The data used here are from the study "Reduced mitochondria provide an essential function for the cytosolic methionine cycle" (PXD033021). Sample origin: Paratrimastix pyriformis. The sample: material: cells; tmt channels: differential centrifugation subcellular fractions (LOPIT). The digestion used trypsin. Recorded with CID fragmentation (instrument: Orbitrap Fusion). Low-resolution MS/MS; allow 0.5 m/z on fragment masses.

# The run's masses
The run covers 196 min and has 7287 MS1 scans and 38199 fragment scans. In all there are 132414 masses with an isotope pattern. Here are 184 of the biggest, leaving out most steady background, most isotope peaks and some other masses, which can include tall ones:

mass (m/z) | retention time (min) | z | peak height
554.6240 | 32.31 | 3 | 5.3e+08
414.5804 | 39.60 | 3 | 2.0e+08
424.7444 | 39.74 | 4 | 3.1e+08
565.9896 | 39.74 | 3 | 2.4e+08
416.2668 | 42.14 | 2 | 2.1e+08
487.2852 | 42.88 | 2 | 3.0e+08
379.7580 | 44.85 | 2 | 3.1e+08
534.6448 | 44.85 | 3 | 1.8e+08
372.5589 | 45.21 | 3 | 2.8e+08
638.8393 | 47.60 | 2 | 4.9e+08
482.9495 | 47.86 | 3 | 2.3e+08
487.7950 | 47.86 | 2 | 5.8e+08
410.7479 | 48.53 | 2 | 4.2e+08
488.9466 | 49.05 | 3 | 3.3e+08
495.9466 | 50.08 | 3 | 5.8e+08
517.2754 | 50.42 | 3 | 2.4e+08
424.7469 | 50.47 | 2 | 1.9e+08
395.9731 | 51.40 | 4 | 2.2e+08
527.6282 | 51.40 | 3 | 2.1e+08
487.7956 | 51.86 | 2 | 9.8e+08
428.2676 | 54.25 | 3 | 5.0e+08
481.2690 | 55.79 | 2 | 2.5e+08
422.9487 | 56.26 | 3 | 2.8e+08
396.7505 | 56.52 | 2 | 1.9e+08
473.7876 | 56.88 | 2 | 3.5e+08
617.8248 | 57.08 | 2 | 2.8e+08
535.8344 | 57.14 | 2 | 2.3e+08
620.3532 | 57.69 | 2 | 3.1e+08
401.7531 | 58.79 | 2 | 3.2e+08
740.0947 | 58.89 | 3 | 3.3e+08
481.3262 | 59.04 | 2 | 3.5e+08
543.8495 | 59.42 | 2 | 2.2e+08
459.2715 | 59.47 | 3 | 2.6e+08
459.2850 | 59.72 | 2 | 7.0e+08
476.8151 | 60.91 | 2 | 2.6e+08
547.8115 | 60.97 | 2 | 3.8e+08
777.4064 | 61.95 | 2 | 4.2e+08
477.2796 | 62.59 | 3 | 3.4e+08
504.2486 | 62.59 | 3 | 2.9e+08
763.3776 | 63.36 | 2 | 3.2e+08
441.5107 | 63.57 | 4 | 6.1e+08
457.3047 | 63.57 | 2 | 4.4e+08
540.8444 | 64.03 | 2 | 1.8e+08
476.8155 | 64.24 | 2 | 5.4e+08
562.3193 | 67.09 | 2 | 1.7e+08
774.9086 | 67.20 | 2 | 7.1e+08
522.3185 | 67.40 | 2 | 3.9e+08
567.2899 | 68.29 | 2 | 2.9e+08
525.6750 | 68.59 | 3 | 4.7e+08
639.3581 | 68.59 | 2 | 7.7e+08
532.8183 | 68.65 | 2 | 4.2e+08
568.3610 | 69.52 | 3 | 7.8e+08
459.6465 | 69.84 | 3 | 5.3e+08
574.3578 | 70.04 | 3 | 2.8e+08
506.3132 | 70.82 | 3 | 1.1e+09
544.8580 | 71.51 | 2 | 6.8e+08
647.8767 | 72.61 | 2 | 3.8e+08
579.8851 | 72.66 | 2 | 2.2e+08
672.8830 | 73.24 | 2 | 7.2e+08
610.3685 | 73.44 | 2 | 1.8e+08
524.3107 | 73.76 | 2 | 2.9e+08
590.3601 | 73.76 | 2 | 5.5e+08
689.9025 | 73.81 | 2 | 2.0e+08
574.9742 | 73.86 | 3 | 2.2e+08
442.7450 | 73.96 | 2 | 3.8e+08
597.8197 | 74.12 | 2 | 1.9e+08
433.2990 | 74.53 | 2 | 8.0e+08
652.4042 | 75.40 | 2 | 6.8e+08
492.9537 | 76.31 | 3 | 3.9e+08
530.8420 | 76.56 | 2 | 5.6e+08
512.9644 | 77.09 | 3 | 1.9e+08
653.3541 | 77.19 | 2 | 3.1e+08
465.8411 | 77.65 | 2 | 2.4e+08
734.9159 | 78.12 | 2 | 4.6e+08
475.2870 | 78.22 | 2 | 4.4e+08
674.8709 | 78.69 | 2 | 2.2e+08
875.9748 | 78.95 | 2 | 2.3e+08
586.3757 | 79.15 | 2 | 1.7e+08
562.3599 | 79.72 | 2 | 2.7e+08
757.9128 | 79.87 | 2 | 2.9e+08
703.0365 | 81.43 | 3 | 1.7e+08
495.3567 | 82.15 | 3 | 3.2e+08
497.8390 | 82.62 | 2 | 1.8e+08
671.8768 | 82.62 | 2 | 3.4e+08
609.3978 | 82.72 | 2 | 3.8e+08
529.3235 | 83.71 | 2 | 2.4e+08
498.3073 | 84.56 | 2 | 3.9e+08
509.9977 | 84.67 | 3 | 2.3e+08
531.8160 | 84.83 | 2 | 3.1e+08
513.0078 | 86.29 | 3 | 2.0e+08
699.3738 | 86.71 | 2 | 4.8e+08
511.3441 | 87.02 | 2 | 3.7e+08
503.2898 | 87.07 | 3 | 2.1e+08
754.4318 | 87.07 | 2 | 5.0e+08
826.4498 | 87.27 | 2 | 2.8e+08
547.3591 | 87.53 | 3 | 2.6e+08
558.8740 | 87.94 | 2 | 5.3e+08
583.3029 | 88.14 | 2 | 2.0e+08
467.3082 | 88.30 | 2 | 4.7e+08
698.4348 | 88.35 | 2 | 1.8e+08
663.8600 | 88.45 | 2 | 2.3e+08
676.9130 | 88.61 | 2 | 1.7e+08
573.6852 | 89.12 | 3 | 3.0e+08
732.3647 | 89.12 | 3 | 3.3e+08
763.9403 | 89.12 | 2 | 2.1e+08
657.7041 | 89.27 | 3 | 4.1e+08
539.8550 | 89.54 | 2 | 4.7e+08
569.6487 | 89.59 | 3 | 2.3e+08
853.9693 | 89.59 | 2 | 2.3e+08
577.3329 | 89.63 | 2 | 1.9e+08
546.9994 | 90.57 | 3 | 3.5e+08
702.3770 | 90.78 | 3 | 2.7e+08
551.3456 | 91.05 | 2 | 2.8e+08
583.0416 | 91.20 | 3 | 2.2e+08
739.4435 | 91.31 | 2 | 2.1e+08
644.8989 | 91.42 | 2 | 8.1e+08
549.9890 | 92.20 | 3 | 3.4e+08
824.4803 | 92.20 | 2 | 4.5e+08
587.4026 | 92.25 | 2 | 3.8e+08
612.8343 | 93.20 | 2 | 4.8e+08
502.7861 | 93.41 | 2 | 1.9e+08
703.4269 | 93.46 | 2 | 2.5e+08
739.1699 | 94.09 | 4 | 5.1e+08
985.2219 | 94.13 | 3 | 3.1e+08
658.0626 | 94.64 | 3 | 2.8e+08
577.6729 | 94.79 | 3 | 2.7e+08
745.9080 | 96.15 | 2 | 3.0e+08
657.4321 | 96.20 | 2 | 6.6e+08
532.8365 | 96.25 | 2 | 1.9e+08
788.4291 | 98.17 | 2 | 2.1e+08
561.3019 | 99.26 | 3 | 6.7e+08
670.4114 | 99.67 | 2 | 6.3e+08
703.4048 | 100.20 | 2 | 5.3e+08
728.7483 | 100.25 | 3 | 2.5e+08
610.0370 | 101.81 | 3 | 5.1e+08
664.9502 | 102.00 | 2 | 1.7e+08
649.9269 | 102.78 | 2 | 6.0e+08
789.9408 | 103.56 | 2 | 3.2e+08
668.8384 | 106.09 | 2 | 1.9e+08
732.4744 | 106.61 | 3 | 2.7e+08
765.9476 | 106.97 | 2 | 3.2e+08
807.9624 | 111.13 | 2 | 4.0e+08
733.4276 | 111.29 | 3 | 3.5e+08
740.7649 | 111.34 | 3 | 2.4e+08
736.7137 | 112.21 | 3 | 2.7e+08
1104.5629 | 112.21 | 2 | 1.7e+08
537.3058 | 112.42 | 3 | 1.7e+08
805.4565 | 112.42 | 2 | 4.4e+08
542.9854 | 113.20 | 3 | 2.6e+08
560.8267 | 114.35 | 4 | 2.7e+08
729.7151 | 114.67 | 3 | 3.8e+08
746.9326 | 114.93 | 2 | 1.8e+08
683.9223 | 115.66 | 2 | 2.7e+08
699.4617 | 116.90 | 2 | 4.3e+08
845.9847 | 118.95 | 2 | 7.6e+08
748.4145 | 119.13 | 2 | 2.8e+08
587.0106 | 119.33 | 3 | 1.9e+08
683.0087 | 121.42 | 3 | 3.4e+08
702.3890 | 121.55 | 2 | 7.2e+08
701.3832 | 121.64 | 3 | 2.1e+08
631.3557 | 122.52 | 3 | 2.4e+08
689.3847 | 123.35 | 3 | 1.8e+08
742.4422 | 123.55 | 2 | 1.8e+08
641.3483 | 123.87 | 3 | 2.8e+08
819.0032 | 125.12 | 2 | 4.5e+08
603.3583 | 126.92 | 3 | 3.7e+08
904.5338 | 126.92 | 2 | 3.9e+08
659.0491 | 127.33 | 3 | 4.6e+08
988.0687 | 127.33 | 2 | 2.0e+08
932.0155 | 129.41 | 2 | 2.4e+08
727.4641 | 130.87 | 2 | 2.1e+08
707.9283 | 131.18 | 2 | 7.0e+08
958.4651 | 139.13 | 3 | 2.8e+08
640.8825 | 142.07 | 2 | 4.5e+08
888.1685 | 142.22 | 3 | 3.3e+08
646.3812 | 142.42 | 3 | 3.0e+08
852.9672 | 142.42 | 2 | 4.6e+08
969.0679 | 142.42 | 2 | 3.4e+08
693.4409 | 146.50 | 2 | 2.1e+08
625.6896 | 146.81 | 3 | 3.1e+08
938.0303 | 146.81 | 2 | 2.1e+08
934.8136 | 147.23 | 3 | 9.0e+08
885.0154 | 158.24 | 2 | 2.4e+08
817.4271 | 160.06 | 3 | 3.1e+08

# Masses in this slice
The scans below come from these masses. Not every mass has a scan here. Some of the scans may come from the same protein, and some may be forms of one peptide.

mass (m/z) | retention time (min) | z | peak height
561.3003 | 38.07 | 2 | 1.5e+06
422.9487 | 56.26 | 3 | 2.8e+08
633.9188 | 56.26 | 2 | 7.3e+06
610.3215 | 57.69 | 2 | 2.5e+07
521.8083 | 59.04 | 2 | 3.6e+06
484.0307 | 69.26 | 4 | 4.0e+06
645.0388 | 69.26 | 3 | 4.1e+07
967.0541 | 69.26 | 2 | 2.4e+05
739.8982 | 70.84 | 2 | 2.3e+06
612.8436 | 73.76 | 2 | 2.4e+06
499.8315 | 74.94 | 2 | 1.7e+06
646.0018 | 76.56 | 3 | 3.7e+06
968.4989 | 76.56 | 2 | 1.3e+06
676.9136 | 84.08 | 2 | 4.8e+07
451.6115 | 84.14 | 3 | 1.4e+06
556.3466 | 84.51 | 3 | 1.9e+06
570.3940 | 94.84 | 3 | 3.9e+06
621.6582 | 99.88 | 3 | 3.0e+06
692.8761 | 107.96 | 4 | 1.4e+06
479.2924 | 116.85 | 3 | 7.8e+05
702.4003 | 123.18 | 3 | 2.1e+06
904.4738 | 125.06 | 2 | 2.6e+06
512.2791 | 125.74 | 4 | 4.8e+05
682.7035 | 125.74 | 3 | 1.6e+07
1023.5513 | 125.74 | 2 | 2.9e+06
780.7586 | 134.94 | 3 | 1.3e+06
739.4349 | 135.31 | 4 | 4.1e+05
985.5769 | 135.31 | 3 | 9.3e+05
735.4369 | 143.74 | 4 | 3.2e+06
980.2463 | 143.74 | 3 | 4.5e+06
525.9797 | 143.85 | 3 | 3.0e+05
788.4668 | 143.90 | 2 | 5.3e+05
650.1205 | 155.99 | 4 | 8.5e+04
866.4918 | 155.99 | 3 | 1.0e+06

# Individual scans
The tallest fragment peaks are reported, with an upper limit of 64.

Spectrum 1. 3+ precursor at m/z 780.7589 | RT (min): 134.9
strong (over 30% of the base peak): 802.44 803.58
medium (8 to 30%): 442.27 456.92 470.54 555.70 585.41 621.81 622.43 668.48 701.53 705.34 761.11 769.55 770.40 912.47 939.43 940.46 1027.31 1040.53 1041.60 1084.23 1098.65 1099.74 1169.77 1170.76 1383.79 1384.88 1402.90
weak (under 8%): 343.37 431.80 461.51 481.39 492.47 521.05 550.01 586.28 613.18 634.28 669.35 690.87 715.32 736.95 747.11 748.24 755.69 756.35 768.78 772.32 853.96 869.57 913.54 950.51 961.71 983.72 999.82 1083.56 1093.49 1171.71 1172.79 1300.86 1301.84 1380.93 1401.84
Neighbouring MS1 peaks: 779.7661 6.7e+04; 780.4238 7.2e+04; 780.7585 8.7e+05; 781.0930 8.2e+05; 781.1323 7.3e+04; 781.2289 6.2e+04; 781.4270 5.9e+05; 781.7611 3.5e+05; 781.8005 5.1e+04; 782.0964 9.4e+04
Best candidate: [TMT6plex]-LVILDEADAMTHPAQFALR, probability 0.99
Assignments: 343.37 [b1]; 442.27 [b2]; 456.92 [b6^2+]; 470.54 [y8^2+]; 521.05 [y9^2+]; 585.41 [b9^2+]; 621.81 [y11^2+]; 634.28 [y5]; 668.48 [b4]; 669.35 [b4 iso1]; 701.53 [b11^2+]; 705.34 [y6]; 761.11 [b12-H2O^2+]; 770.40 [b12^2+ or y14-H2O^2+]; 802.44 [y7]; 803.58 [y7 iso1]; 853.96 [b14^2+]; 912.47 [b6]; 913.54 [b6 iso1]; 939.43 [y8]; 983.72 [b7]; 1027.31 [b17^2+]; 1040.53 [y9]; 1041.60 [y9 iso1]; 1083.56 [b18^2+]; 1098.65 [b8]; 1099.74 [b8 iso1]; 1169.77 [b9]; 1170.76 [b9 iso1]; 1383.79 [b11-H2O]; 1384.88 [b11-H2O iso1]; 1401.84 [b11]

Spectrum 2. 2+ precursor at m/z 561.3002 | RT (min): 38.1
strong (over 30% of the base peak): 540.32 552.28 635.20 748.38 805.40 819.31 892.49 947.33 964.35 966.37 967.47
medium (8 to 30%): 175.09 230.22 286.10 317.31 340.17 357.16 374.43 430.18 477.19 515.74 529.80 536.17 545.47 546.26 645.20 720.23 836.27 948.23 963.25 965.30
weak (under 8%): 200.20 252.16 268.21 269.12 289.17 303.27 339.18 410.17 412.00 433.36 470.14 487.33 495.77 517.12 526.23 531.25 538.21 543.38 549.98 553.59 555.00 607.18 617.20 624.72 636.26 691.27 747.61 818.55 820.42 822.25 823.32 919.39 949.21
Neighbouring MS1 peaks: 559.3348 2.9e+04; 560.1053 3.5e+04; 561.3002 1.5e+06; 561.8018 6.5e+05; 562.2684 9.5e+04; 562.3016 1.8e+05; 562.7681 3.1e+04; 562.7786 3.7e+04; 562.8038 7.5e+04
Best candidate: [TMT6plex]-SC[Carbamidomethyl]SALAQR, probability 0.99
Assignments: 175.09 [y1]; 286.10 [y2-NH3]; 289.17 [a1]; 303.27 [y2]; 317.31 [b1]; 357.16 [y3-NH3]; 374.43 [y3]; 477.19 [b2]; 487.33 [y4]; 536.17 [a3]; 546.26 [b3-H2O]; 552.28 [p-H2O^2+]; 617.20 [b4-H2O]; 635.20 [b4]; 636.26 [b4 iso1]; 645.20 [y6]; 748.38 [b5]; 805.40 [y7]; 819.31 [b6]; 820.42 [b6 iso1]; 947.33 [b7]; 948.23 [b7 iso1]

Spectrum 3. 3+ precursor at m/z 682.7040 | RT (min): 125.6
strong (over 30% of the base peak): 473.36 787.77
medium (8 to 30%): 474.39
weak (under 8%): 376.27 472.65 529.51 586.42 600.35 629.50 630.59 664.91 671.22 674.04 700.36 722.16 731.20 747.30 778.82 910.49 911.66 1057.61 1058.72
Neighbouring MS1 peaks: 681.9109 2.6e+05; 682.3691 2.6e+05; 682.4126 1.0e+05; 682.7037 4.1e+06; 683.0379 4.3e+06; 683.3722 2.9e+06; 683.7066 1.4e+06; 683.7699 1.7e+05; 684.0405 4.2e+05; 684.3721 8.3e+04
Best candidate: [TMT6plex]-QIEFYFSDSNLPK[TMT6plex], probability 0.99
Assignments: 376.27 [y1]; 473.36 [y2]; 474.39 [y2 iso1]; 529.51 [b6^2+]; 586.42 [y3]; 600.35 [b3]; 674.04 [b9^2+]; 747.30 [b4]; 787.77 [b11^2+]; 910.49 [b5]; 911.66 [b5 iso1]; 1057.61 [b6]

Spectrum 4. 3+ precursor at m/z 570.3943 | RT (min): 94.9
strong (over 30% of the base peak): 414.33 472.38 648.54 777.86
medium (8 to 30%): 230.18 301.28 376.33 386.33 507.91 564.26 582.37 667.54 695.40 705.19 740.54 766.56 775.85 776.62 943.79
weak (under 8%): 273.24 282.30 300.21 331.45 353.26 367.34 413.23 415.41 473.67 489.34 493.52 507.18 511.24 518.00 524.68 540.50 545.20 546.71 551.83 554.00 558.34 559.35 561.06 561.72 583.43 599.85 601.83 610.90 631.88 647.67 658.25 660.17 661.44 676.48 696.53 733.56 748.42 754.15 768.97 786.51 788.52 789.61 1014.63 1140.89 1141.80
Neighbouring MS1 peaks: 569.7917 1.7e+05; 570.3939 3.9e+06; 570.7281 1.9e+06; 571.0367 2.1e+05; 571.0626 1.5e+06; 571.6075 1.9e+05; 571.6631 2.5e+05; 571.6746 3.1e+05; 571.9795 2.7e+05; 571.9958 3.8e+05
Best candidate: [TMT6plex]-ALPALAPIK[TMT6plex]K[TMT6plex], probability 0.99
Assignments: 273.24 [a1]; 301.28 [b1]; 367.34 [y2^2+]; 376.33 [y1]; 386.33 [a2]; 414.33 [b2]; 415.41 [b2 iso1]; 472.38 [y4^2+]; 507.91 [y5^2+]; 511.24 [b3]; 582.37 [b4]; 583.43 [b4 iso1]; 648.54 [y8^2+]; 667.54 [b9^2+]; 695.40 [b5]; 696.53 [b5 iso1]; 705.19 [y9^2+]; 733.56 [y2]; 766.56 [b6]; 943.79 [y4]; 1014.63 [y5]

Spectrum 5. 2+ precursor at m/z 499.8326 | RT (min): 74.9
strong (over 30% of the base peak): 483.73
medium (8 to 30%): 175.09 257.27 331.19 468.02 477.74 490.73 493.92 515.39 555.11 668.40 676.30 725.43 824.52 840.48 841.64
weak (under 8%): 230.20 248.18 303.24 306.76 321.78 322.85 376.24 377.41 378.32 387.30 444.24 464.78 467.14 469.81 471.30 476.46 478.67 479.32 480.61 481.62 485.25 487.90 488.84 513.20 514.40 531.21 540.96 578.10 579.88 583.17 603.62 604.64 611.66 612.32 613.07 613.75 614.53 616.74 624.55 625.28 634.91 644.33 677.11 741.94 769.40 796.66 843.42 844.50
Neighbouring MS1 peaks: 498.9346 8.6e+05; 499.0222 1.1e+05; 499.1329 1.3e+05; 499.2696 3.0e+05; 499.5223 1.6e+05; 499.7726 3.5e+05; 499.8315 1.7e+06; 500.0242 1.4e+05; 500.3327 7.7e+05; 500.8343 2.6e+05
Best candidate: [TMT6plex]-TIAPLVR, probability 0.99
Assignments: 175.09 [y1]; 303.24 [a1]; 331.19 [b1]; 387.30 [y3]; 444.24 [b2]; 490.73 [p-H2O^2+]; 515.39 [b3]; 612.32 [b4]; 668.40 [y6]; 725.43 [b5]; 824.52 [b6]

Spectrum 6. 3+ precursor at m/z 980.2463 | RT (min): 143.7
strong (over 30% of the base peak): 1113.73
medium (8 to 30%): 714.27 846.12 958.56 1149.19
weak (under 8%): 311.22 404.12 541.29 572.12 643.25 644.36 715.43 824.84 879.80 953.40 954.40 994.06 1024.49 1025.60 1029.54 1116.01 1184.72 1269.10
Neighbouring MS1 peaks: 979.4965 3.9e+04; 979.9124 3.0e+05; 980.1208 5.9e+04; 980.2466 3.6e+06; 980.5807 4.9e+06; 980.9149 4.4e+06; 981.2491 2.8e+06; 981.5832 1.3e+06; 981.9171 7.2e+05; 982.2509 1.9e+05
Best candidate: [Acetyl]-METPAAAPAAAPAVPAALPALAPIK[TMT6plex]K[TMT6plex], probability 0.90
Assignments: 404.12 [b3]; 572.12 [b5]; 643.25 [b6]; 644.36 [b6 iso1]; 714.27 [b7]; 824.84 [y12^2+]; 846.12 [y23^3+]; 953.40 [b10]; 954.40 [b10 iso1]; 958.56 [y15^2+]; 994.06 [y16^2+]; 1024.49 [b11]; 1025.60 [b11 iso1]; 1029.54 [y17^2+]; 1149.19 [y20^2+]

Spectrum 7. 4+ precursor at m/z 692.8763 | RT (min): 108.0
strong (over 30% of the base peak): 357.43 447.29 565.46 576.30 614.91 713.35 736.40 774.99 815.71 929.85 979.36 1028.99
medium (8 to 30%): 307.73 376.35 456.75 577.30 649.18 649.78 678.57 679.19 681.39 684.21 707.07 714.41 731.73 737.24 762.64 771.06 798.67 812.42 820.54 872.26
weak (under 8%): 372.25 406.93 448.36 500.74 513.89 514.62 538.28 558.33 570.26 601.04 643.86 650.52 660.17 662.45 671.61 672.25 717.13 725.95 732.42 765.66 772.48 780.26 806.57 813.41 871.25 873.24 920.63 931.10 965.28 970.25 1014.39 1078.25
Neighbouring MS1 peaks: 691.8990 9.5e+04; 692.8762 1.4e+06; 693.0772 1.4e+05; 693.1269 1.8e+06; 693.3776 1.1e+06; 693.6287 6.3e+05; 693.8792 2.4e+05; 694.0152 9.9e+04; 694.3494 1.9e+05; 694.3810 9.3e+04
Best candidate: unknown

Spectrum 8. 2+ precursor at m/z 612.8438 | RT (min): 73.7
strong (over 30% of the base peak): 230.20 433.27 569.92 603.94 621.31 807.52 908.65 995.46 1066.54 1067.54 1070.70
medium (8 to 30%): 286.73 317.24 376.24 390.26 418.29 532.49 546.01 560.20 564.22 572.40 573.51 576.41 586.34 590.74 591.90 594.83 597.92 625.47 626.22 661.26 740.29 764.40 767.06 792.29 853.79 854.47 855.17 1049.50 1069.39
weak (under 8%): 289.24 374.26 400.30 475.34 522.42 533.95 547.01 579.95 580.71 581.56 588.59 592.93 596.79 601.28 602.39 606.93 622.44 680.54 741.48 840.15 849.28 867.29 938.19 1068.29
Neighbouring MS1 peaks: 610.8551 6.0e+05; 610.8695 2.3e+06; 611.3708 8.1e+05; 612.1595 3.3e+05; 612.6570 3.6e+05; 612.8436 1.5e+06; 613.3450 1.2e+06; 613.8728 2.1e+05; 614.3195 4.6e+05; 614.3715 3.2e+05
Best candidate: [TMT6plex]-STWGMGK[TMT6plex], probability 0.99
Assignments: 289.24 [a1]; 317.24 [b1]; 376.24 [y1]; 390.26 [a2]; 400.30 [b2-H2O]; 418.29 [b2]; 433.27 [y2]; 564.22 [y3]; 576.41 [a3]; 586.34 [b3-H2O]; 603.94 [p-H2O^2+]; 621.31 [y4]; 622.44 [y4 iso1]; 661.26 [b4]; 764.40 [a5]; 792.29 [b5]; 807.52 [y5]; 849.28 [b6]; 908.65 [y6]

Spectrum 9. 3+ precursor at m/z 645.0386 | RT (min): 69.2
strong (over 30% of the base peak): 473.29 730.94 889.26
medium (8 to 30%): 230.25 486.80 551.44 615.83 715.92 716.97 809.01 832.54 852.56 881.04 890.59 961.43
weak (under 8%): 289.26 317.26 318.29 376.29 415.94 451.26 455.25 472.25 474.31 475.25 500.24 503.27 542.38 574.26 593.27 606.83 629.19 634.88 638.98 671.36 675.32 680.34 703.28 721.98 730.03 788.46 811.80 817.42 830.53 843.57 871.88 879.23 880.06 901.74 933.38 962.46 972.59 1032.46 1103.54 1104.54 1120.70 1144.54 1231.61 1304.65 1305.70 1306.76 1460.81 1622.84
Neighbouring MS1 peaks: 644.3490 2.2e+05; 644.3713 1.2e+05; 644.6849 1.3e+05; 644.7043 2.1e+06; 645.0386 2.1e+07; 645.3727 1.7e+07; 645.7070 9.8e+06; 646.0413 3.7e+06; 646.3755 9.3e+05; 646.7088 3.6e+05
Best candidate: [TMT6plex]-SWAEEEAAK[TMT6plex]PK[TMT6plex], probability 0.99
Assignments: 317.26 [b1]; 376.29 [y1]; 415.94 [y3^2+]; 451.26 [y4^2+]; 455.25 [y2-H2O]; 473.29 [y2]; 474.31 [y2 iso1]; 486.80 [y5^2+]; 503.27 [b2]; 551.44 [y6^2+]; 574.26 [b3]; 615.83 [y7^2+]; 638.98 [p-H2O^3+]; 680.34 [y8^2+]; 703.28 [b4]; 715.92 [y9^2+]; 730.94 [b9^2+]; 809.01 [y10^2+]; 830.53 [y3]; 832.54 [b5]; 901.74 [y4]; 961.43 [b6]; 962.46 [b6 iso1]; 1032.46 [b7]; 1103.54 [b8]; 1104.54 [b8 iso1]; 1460.81 [b9]

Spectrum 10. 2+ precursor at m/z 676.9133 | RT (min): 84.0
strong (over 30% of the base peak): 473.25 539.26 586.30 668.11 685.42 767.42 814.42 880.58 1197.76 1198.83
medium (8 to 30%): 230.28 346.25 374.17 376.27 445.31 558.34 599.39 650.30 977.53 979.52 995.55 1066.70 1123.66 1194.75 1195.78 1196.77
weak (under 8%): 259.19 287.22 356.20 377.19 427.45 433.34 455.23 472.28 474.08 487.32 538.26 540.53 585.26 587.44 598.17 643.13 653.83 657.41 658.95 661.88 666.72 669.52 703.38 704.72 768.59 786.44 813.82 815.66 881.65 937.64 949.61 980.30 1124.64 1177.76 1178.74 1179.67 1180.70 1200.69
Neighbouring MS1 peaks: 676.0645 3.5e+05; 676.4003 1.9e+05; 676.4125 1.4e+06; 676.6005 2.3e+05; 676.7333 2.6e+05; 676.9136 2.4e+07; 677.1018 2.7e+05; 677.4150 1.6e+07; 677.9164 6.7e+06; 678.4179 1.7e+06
Best candidate: [TMT6plex]-GSVLVEYK[TMT6plex], probability 0.99
Assignments: 259.19 [a1]; 287.22 [b1]; 346.25 [a2]; 356.20 [b2-H2O]; 374.17 [b2]; 376.27 [y1]; 377.19 [y1 iso1]; 445.31 [a3]; 455.23 [b3-H2O]; 473.25 [b3]; 474.08 [b3 iso1]; 539.26 [y2]; 558.34 [a4]; 586.30 [b4]; 587.44 [b4 iso1]; 650.30 [y3-H2O]; 657.41 [a5]; 668.11 [p-H2O^2+]; 685.42 [b5]; 767.42 [y4]; 768.59 [y4 iso1]; 786.44 [a6]; 814.42 [b6]; 880.58 [y5]; 881.65 [y5 iso1]; 949.61 [a7]; 977.53 [b7]; 979.52 [y6]; 1066.70 [y7]

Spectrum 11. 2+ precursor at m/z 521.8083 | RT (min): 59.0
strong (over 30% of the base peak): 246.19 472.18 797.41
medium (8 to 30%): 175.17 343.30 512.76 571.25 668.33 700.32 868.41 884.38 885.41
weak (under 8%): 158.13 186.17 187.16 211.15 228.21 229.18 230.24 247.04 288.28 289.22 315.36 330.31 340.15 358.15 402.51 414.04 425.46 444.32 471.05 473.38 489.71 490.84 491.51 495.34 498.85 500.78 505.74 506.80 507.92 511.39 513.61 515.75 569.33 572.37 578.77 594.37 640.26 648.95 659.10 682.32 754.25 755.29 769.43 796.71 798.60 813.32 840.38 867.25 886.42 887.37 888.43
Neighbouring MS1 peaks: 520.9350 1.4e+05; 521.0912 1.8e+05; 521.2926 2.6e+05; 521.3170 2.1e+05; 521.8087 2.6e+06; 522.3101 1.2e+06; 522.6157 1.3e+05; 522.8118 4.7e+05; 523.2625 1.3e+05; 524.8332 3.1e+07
Best candidate: [TMT6plex]-LEPVEAR, probability 0.99
Assignments: 158.13 [y1-NH3]; 175.17 [y1]; 246.19 [y2]; 315.36 [a1]; 343.30 [b1]; 444.32 [a2]; 472.18 [b2]; 512.76 [p-H2O^2+]; 569.33 [b3]; 571.25 [y5]; 572.37 [y5 iso1]; 668.33 [b4]; 700.32 [y6]; 769.43 [a5]; 797.41 [b5]; 798.60 [b5 iso1]; 868.41 [b6]

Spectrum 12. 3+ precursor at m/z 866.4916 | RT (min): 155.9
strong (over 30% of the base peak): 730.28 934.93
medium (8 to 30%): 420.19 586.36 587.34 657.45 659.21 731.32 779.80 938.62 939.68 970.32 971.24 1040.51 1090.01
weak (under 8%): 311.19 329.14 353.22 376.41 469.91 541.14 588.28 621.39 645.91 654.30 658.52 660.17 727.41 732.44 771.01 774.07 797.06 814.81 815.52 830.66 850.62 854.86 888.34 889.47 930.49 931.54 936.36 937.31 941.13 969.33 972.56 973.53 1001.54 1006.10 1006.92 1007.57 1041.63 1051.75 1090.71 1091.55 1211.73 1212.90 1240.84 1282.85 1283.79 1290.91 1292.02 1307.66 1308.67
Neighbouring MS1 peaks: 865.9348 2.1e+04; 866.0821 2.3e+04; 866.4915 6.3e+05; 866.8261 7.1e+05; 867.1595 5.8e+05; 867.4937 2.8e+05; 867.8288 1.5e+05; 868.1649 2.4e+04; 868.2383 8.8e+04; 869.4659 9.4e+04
Best candidate: [Acetyl]-M[Oxidation]ETPAAAPAAAPAVPAALPALAPIK[TMT6plex], probability 0.99
Assignments: 420.19 [b3]; 469.91 [y7^2+]; 586.36 [y3]; 587.34 [y3 iso1]; 654.30 [b14^2+]; 657.45 [y4]; 658.52 [y4 iso1]; 659.21 [b6]; 660.17 [b6 iso1]; 730.28 [b7]; 731.32 [b7 iso1]; 774.07 [b17^2+]; 779.80 [y14^2+]; 830.66 [b18^2+]; 934.93 [y18^2+]; 938.62 [y7]; 939.68 [y7 iso1]; 969.33 [b10]; 970.32 [y19^2+]; 1040.51 [b11]; 1041.63 [b11 iso1]; 1051.75 [y8]; 1090.01 [y22^2+]; 1290.91 [y11]; 1292.02 [y11 iso1]; 1307.66 [b14]; 1308.67 [b14 iso1]

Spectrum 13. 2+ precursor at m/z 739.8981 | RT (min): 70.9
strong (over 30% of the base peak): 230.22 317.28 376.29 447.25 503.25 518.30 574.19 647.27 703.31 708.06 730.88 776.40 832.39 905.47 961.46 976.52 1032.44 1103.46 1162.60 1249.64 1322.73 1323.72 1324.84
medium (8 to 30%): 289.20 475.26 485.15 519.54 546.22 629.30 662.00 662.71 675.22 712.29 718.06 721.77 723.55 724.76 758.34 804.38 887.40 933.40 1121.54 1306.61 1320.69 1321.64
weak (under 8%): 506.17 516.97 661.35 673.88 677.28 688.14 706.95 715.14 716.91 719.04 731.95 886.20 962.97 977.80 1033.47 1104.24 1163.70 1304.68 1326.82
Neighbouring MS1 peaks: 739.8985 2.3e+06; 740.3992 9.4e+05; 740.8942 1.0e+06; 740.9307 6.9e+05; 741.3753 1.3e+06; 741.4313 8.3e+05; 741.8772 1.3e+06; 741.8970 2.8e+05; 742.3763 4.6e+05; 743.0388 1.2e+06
Relative to scan 9, the neutral mass is about 454.31 Da lighter. Shared peaks include scan 9's b2, b3, b4, b5, b6, b7, b8 and y1. Shifted by that mass: that scan's y4 to 447.25 (y2 here).
Best candidate: [TMT6plex]-SWAEEEAAK[TMT6plex], probability 0.99
Assignments: 289.20 [a1]; 317.28 [b1]; 376.29 [y1]; 447.25 [y2]; 475.26 [a2]; 485.15 [b2-H2O]; 503.25 [b2]; 518.30 [y3]; 546.22 [a3]; 574.19 [b3]; 629.30 [y4-H2O]; 647.27 [y4]; 703.31 [b4]; 730.88 [p-H2O^2+]; 758.34 [y5-H2O]; 776.40 [y5]; 804.38 [a5]; 832.39 [b5]; 887.40 [y6-H2O]; 905.47 [y6]; 933.40 [a6]; 961.46 [b6]; 976.52 [y7]; 1032.44 [b7]; 1033.47 [b7 iso1]; 1103.46 [b8]; 1162.60 [y8]; 1163.70 [y8 iso1]

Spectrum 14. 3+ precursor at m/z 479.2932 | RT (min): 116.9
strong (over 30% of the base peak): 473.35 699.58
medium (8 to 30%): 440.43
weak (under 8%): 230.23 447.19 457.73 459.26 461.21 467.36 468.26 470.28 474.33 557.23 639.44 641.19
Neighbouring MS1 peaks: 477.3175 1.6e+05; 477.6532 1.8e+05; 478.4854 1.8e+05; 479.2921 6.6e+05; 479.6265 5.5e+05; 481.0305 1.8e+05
Best candidate: no reliable match

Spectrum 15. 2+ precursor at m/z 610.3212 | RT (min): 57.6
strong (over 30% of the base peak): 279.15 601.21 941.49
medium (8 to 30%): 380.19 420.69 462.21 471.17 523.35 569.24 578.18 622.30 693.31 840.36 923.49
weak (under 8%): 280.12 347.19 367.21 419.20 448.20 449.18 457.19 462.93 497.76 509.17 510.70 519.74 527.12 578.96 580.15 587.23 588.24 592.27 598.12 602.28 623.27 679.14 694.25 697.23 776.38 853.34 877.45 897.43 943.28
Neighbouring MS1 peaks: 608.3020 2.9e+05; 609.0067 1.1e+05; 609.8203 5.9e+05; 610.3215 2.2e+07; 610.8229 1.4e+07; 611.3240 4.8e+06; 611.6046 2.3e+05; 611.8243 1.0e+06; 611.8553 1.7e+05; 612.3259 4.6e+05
Best candidate: [TMT6plex]-HGVVAM[Oxidation]TPY, probability 0.99
Assignments: 279.15 [y2]; 347.19 [b5^2+]; 367.21 [b1]; 380.19 [y3]; 420.69 [b6^2+]; 462.21 [b7-H2O^2+]; 471.17 [b7^2+]; 509.17 [y4-H2O]; 519.74 [b8^2+]; 523.35 [b3]; 527.12 [y4]; 580.15 [y5-H2O]; 598.12 [y5]; 601.21 [p-H2O^2+]; 622.30 [b4]; 623.27 [b4 iso1]; 693.31 [b5]; 694.25 [b5 iso1]; 697.23 [y6]; 840.36 [b6]; 923.49 [b7-H2O]; 941.49 [b7]

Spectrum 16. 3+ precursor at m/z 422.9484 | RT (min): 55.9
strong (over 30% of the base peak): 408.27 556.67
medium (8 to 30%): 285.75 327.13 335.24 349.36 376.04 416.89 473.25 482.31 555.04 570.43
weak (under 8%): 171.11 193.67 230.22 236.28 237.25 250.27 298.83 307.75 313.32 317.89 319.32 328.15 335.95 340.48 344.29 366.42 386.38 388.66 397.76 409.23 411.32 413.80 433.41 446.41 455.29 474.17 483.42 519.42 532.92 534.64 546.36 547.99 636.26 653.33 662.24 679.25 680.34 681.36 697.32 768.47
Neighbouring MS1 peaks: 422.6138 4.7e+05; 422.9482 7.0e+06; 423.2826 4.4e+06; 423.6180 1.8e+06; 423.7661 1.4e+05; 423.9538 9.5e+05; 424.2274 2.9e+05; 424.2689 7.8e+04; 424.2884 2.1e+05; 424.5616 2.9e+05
Best candidate: [TMT6plex]-RLPTPPK[TMT6plex], probability 0.99
Assignments: 193.67 [b1^2+]; 237.25 [y2^2+]; 285.75 [y3^2+]; 327.13 [y4-H2O^2+]; 349.36 [b4^2+]; 388.66 [b5-H2O^2+]; 416.89 [p-H2O^3+]; 455.29 [y2-H2O]; 473.25 [y2]; 474.17 [y2 iso1]; 482.31 [b2-NH3]; 483.42 [b2-NH3 iso1]; 570.43 [y3]; 680.34 [b4-NH3]; 681.36 [b4-NH3 iso1]; 697.32 [b4]

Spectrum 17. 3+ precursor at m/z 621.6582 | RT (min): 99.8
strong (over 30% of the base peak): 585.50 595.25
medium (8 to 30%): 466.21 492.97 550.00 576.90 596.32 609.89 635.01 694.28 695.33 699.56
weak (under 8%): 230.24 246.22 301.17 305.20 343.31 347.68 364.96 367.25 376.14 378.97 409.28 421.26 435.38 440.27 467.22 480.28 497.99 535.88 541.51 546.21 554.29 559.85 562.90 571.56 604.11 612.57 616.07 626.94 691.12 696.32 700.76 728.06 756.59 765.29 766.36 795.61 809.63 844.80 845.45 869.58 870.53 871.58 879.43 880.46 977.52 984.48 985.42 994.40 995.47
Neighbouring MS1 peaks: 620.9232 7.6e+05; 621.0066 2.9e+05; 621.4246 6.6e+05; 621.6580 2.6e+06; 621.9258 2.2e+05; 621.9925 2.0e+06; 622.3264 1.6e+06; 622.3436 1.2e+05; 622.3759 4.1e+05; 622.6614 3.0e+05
Best candidate: [TMT6plex]-HLEFLDNAVEGYAR, probability 0.99
Assignments: 409.28 [y3]; 435.38 [b5^2+]; 466.21 [y4]; 467.22 [y4 iso1]; 492.97 [b6^2+]; 550.00 [b7^2+]; 585.50 [b8^2+]; 595.25 [y5]; 596.32 [y5 iso1]; 635.01 [b9^2+]; 694.28 [y6]; 695.33 [y6 iso1]; 699.56 [b10^2+]; 728.06 [b11^2+]; 765.29 [y7]; 766.36 [y7 iso1]; 809.63 [b12^2+]; 869.58 [b5]; 870.53 [b5 iso1]; 879.43 [y8]; 880.46 [y8 iso1]; 994.40 [y9]; 995.47 [y9 iso1]

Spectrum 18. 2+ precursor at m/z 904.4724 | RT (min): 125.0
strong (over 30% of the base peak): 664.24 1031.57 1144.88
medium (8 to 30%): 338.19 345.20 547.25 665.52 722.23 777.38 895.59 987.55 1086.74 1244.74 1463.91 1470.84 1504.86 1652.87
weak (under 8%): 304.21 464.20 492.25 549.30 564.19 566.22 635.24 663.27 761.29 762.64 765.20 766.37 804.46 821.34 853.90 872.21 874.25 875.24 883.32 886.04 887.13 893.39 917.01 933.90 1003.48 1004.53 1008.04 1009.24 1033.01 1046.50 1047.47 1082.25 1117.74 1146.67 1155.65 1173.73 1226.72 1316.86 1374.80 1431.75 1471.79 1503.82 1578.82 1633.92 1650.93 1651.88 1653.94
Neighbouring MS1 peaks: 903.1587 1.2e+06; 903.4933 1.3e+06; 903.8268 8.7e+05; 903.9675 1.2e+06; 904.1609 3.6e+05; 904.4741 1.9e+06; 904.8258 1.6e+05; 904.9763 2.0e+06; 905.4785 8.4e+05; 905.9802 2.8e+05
Best candidate: none found

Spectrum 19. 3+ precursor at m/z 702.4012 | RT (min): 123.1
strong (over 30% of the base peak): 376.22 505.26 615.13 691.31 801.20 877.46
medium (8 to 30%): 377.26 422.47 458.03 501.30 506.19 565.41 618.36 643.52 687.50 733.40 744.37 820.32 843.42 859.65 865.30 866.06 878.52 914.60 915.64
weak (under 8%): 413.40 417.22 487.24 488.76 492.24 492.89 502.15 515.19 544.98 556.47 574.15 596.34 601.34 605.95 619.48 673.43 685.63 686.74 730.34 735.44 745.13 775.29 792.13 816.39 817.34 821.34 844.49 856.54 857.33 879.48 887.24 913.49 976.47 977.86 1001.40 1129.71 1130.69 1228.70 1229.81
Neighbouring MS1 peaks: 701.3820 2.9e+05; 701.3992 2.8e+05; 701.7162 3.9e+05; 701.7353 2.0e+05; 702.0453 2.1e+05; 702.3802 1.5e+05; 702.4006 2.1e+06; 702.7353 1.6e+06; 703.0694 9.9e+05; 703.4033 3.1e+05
Best candidate: [TMT6plex]-TAIQSLASQVGSDLEK[TMT6plex], probability 0.99
Assignments: 376.22 [y1]; 377.26 [y1 iso1]; 422.47 [b6^2+]; 488.76 [y7^2+]; 492.24 [b8-H2O^2+]; 501.30 [b8^2+]; 505.26 [y2]; 506.19 [y2 iso1]; 565.41 [b9^2+]; 596.34 [y9^2+]; 601.34 [y3-NH3]; 615.13 [b10^2+]; 618.36 [y3]; 619.48 [y3 iso1]; 643.52 [b11^2+]; 730.34 [b5]; 733.40 [y4]; 744.37 [b13^2+]; 801.20 [b14^2+]; 820.32 [y5]; 821.34 [y5 iso1]; 843.42 [b6 or y14-H2O^2+]; 865.30 [b15^2+]; 877.46 [y6]; 878.52 [y6 iso1]; 914.60 [b7]; 915.64 [b7 iso1]; 976.47 [y7]; 1129.71 [b9]; 1130.69 [b9 iso1]; 1228.70 [b10]

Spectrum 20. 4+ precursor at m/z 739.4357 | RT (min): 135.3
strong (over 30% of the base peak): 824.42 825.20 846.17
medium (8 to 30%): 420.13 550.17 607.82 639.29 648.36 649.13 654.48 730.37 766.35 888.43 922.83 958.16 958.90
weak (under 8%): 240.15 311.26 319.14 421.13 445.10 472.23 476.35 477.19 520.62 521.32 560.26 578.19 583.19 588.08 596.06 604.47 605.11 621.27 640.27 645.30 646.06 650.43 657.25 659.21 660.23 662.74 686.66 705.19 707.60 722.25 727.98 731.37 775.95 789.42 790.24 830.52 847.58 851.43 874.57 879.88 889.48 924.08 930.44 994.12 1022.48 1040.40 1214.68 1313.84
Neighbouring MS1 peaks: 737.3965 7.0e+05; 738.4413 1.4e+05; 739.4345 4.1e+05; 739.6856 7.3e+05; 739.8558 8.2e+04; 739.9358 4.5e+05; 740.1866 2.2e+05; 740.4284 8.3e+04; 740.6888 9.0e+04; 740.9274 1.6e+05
Compared with scan 6, this peptide measures about 16.00 Da heavier. Shared peaks include that scan's y12^2+, y15^2+ and y23^3+. Shifted by that mass: scan 6's b3 to 420.13, b5 to 588.08, b6 to 659.21, b7 to 730.37, b11 to 1040.40.
Best candidate: [Acetyl]-M[Oxidation]ETPAAAPAAAPAVPAALPALAPIK[TMT6plex]K[TMT6plex], probability 0.99
Assignments: 319.14 [b2]; 420.13 [b3]; 421.13 [b3 iso1]; 588.08 [b5]; 639.29 [y15^3+]; 645.30 [b14-H2O^2+]; 648.36 [y8^2+]; 654.48 [b14^2+]; 659.21 [b6]; 730.37 [b7]; 731.37 [b7 iso1]; 766.35 [y20^3+]; 824.42 [y12^2+]; 830.52 [b18^2+]; 846.17 [y23^3+]; 922.83 [y25^3+]; 958.16 [y15^2+]; 1022.48 [b11-H2O]; 1040.40 [b11]

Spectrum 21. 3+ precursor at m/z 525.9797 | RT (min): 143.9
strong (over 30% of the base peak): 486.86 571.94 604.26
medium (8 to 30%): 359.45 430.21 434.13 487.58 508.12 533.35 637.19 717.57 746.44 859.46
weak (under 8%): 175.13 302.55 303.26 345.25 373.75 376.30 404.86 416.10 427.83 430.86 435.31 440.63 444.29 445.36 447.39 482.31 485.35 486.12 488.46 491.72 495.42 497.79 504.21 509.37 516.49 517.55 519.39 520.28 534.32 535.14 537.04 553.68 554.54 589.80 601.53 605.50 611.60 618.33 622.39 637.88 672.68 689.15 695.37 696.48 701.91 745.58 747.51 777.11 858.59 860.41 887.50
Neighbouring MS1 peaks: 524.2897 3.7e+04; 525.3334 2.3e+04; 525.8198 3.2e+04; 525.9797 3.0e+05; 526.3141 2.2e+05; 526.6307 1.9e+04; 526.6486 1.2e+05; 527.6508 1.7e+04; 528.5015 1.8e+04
Best candidate: [TMT6plex]-IQFAGILAVMQR, probability 0.99
Assignments: 175.13 [y1]; 303.26 [y2]; 359.45 [y6^2+]; 430.21 [b6^2+]; 434.13 [y3]; 435.31 [y3 iso1]; 444.29 [y8^2+]; 486.86 [b7^2+]; 533.35 [y4]; 534.32 [y4 iso1]; 571.94 [b9^2+]; 604.26 [y5]; 618.33 [b3]; 637.19 [b10^2+]; 717.57 [y6]; 746.44 [b5]; 747.51 [b5 iso1]; 859.46 [b6]; 860.41 [b6 iso1]; 887.50 [y8]

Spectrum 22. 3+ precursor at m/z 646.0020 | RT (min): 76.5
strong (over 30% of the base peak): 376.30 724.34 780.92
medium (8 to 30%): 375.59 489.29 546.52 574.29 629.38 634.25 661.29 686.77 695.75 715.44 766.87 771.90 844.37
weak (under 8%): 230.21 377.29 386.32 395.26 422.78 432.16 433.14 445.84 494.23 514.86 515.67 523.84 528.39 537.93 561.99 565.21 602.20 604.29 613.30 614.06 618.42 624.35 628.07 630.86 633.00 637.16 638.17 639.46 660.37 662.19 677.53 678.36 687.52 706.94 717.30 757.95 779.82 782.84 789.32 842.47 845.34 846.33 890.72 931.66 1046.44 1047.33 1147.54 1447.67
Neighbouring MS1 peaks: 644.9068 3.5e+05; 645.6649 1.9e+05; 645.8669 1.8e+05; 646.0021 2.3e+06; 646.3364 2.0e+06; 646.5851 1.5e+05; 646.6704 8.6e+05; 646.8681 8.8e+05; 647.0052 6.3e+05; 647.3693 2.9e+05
Best candidate: [TMT6plex]-EQDLESDTQDGIK[TMT6plex], probability 0.99
Assignments: 376.30 [y1]; 377.29 [y1 iso1]; 395.26 [y5^2+]; 445.84 [y6^2+]; 489.29 [y2]; 537.93 [y8-H2O^2+]; 546.52 [y3]; 565.21 [b8-H2O^2+]; 574.29 [b8^2+ or a3]; 629.38 [b9-H2O^2+]; 661.29 [y4]; 662.19 [y4 iso1]; 686.77 [b10-H2O^2+]; 695.75 [b10^2+]; 715.44 [b4]; 724.34 [b11^2+]; 771.90 [b12-H2O^2+]; 780.92 [b12^2+]; 844.37 [b5]; 845.34 [b5 iso1]; 931.66 [b6]; 1046.44 [b7]; 1047.33 [b7 iso1]; 1147.54 [b8]; 1447.67 [b11]

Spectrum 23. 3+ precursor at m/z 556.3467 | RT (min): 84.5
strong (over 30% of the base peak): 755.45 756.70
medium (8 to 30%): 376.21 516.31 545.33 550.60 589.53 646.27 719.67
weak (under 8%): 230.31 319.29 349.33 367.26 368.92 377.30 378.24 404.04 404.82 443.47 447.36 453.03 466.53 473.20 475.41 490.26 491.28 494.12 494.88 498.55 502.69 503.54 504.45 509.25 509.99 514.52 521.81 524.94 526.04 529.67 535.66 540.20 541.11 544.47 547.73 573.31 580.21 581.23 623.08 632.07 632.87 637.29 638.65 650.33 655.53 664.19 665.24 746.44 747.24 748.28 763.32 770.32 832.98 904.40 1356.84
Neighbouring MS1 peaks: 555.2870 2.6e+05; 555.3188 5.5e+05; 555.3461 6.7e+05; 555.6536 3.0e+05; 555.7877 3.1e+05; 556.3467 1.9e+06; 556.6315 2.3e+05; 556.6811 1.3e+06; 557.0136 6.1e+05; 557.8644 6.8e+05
Best candidate: [TMT6plex]-FLC[Carbamidomethyl]IGNK[TMT6plex]K[TMT6plex], probability 0.99
Assignments: 349.33 [a1]; 376.21 [y1]; 453.03 [y4^2+]; 490.26 [b2]; 491.28 [b2 iso1]; 509.25 [y5^2+]; 550.60 [p-H2O^3+]; 589.53 [y6^2+]; 646.27 [b7^2+ or y7^2+]; 650.33 [b3]

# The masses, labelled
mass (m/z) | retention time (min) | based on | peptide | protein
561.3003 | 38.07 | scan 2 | [TMT6plex]-SC[Carbamidomethyl]SALAQR | Histidinol-phosphate aminotransferase (A0ABQ8UK18)
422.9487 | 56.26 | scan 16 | [TMT6plex]-RLPTPPK[TMT6plex] | Large subunit ribosomal protein L21e (A0ABQ8ULE5)
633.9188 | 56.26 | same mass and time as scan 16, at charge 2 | [TMT6plex]-RLPTPPK[TMT6plex] | Large subunit ribosomal protein L21e (A0ABQ8ULE5)
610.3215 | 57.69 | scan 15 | [TMT6plex]-HGVVAM[Oxidation]TPY | Large subunit ribosomal protein L21e (A0ABQ8ULE5)
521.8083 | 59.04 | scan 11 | [TMT6plex]-LEPVEAR | Sec20 C-terminal domain-containing protein (A0ABQ8UQW5)
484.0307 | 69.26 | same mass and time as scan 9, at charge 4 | [TMT6plex]-SWAEEEAAK[TMT6plex]PK[TMT6plex] | Lupus La protein (A0ABQ8UE43)
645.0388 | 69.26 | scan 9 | [TMT6plex]-SWAEEEAAK[TMT6plex]PK[TMT6plex] | Lupus La protein (A0ABQ8UE43)
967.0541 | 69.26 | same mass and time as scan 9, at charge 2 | [TMT6plex]-SWAEEEAAK[TMT6plex]PK[TMT6plex] | Lupus La protein (A0ABQ8UE43)
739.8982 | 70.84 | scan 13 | [TMT6plex]-SWAEEEAAK[TMT6plex] | Lupus La protein (A0ABQ8UE43)
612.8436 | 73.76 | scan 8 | [TMT6plex]-STWGMGK[TMT6plex] | Sec20 C-terminal domain-containing protein (A0ABQ8UQW5)
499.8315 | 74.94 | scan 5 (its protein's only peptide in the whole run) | [TMT6plex]-TIAPLVR | Uncharacterized protein (A0ABQ8ULI4) (rests on one peptide)
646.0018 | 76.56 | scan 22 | [TMT6plex]-EQDLESDTQDGIK[TMT6plex] | Sec20 C-terminal domain-containing protein (A0ABQ8UQW5)
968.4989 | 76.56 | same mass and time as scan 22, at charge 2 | [TMT6plex]-EQDLESDTQDGIK[TMT6plex] | Sec20 C-terminal domain-containing protein (A0ABQ8UQW5)
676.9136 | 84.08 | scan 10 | [TMT6plex]-GSVLVEYK[TMT6plex] | Lupus La protein (A0ABQ8UE43)
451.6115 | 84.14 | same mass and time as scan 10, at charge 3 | [TMT6plex]-GSVLVEYK[TMT6plex] | Lupus La protein (A0ABQ8UE43)
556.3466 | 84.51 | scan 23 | [TMT6plex]-FLC[Carbamidomethyl]IGNK[TMT6plex]K[TMT6plex] | Histidinol-phosphate aminotransferase (A0ABQ8UK18)
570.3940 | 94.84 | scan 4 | [TMT6plex]-ALPALAPIK[TMT6plex]K[TMT6plex] | Lupus La protein (A0ABQ8UE43)
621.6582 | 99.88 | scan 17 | [TMT6plex]-HLEFLDNAVEGYAR | Lupus La protein (A0ABQ8UE43)
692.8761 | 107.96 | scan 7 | unknown | -
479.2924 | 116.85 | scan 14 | unknown | -
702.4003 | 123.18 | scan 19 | [TMT6plex]-TAIQSLASQVGSDLEK[TMT6plex] | Sec20 C-terminal domain-containing protein (A0ABQ8UQW5)
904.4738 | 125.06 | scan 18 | unknown | -
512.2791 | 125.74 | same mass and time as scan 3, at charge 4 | [TMT6plex]-QIEFYFSDSNLPK[TMT6plex] | Lupus La protein (A0ABQ8UE43)
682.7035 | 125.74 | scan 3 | [TMT6plex]-QIEFYFSDSNLPK[TMT6plex] | Lupus La protein (A0ABQ8UE43)
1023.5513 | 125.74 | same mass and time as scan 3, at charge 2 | [TMT6plex]-QIEFYFSDSNLPK[TMT6plex] | Lupus La protein (A0ABQ8UE43)
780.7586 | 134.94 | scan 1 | [TMT6plex]-LVILDEADAMTHPAQFALR | Replication factor C subunit 5 (A0ABQ8ULH6)
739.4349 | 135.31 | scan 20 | [Acetyl]-M[Oxidation]ETPAAAPAAAPAVPAALPALAPIK[TMT6plex]K[TMT6plex] | Lupus La protein (A0ABQ8UE43)
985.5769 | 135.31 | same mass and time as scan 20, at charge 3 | [Acetyl]-M[Oxidation]ETPAAAPAAAPAVPAALPALAPIK[TMT6plex]K[TMT6plex] | Lupus La protein (A0ABQ8UE43)
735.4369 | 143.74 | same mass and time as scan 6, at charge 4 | [Acetyl]-METPAAAPAAAPAVPAALPALAPIK[TMT6plex]K[TMT6plex] | Lupus La protein (A0ABQ8UE43)
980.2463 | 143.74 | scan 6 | [Acetyl]-METPAAAPAAAPAVPAALPALAPIK[TMT6plex]K[TMT6plex] | Lupus La protein (A0ABQ8UE43)
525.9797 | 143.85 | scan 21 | [TMT6plex]-IQFAGILAVMQR | Replication factor C subunit 5 (A0ABQ8ULH6)
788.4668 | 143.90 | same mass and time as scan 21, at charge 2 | [TMT6plex]-IQFAGILAVMQR | Replication factor C subunit 5 (A0ABQ8ULH6)
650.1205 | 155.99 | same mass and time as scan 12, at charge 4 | [Acetyl]-M[Oxidation]ETPAAAPAAAPAVPAALPALAPIK[TMT6plex] | Lupus La protein (A0ABQ8UE43)
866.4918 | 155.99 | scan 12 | [Acetyl]-M[Oxidation]ETPAAAPAAAPAVPAALPALAPIK[TMT6plex] | Lupus La protein (A0ABQ8UE43)

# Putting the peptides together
- Scans 1 and 21: 2 peptides of Replication factor C subunit 5 (PAPYR_3761, A0ABQ8ULH6). These scans cover residues 144-162 and 346-357 of its 375 residues.
- Scans 2 and 23: 2 peptides of Histidinol-phosphate aminotransferase (PAPYR_5272, A0ABQ8UK18). These scans cover residues 71-78 and 233-240 of its 370 residues.
- Scans 3, 4, 6, 9, 10, 12, 13, 17 and 20: 8 peptides of Lupus La protein (PAPYR_6910, A0ABQ8UE43). These scans cover residues 1-39, 152-159, 188-198 and 240-253 of its 333 residues.
- Scans 8, 11, 19 and 22: 4 peptides of Sec20 C-terminal domain-containing protein (PAPYR_2138, A0ABQ8UQW5). These scans cover residues 17-23, 29-44, 69-81 and 244-250 of its 357 residues.
- Scans 15 and 16: 2 peptides of Large subunit ribosomal protein L21e (PAPYR_6954, A0ABQ8ULE5). These scans cover residues 9-17 and 75-81 of its 103 residues.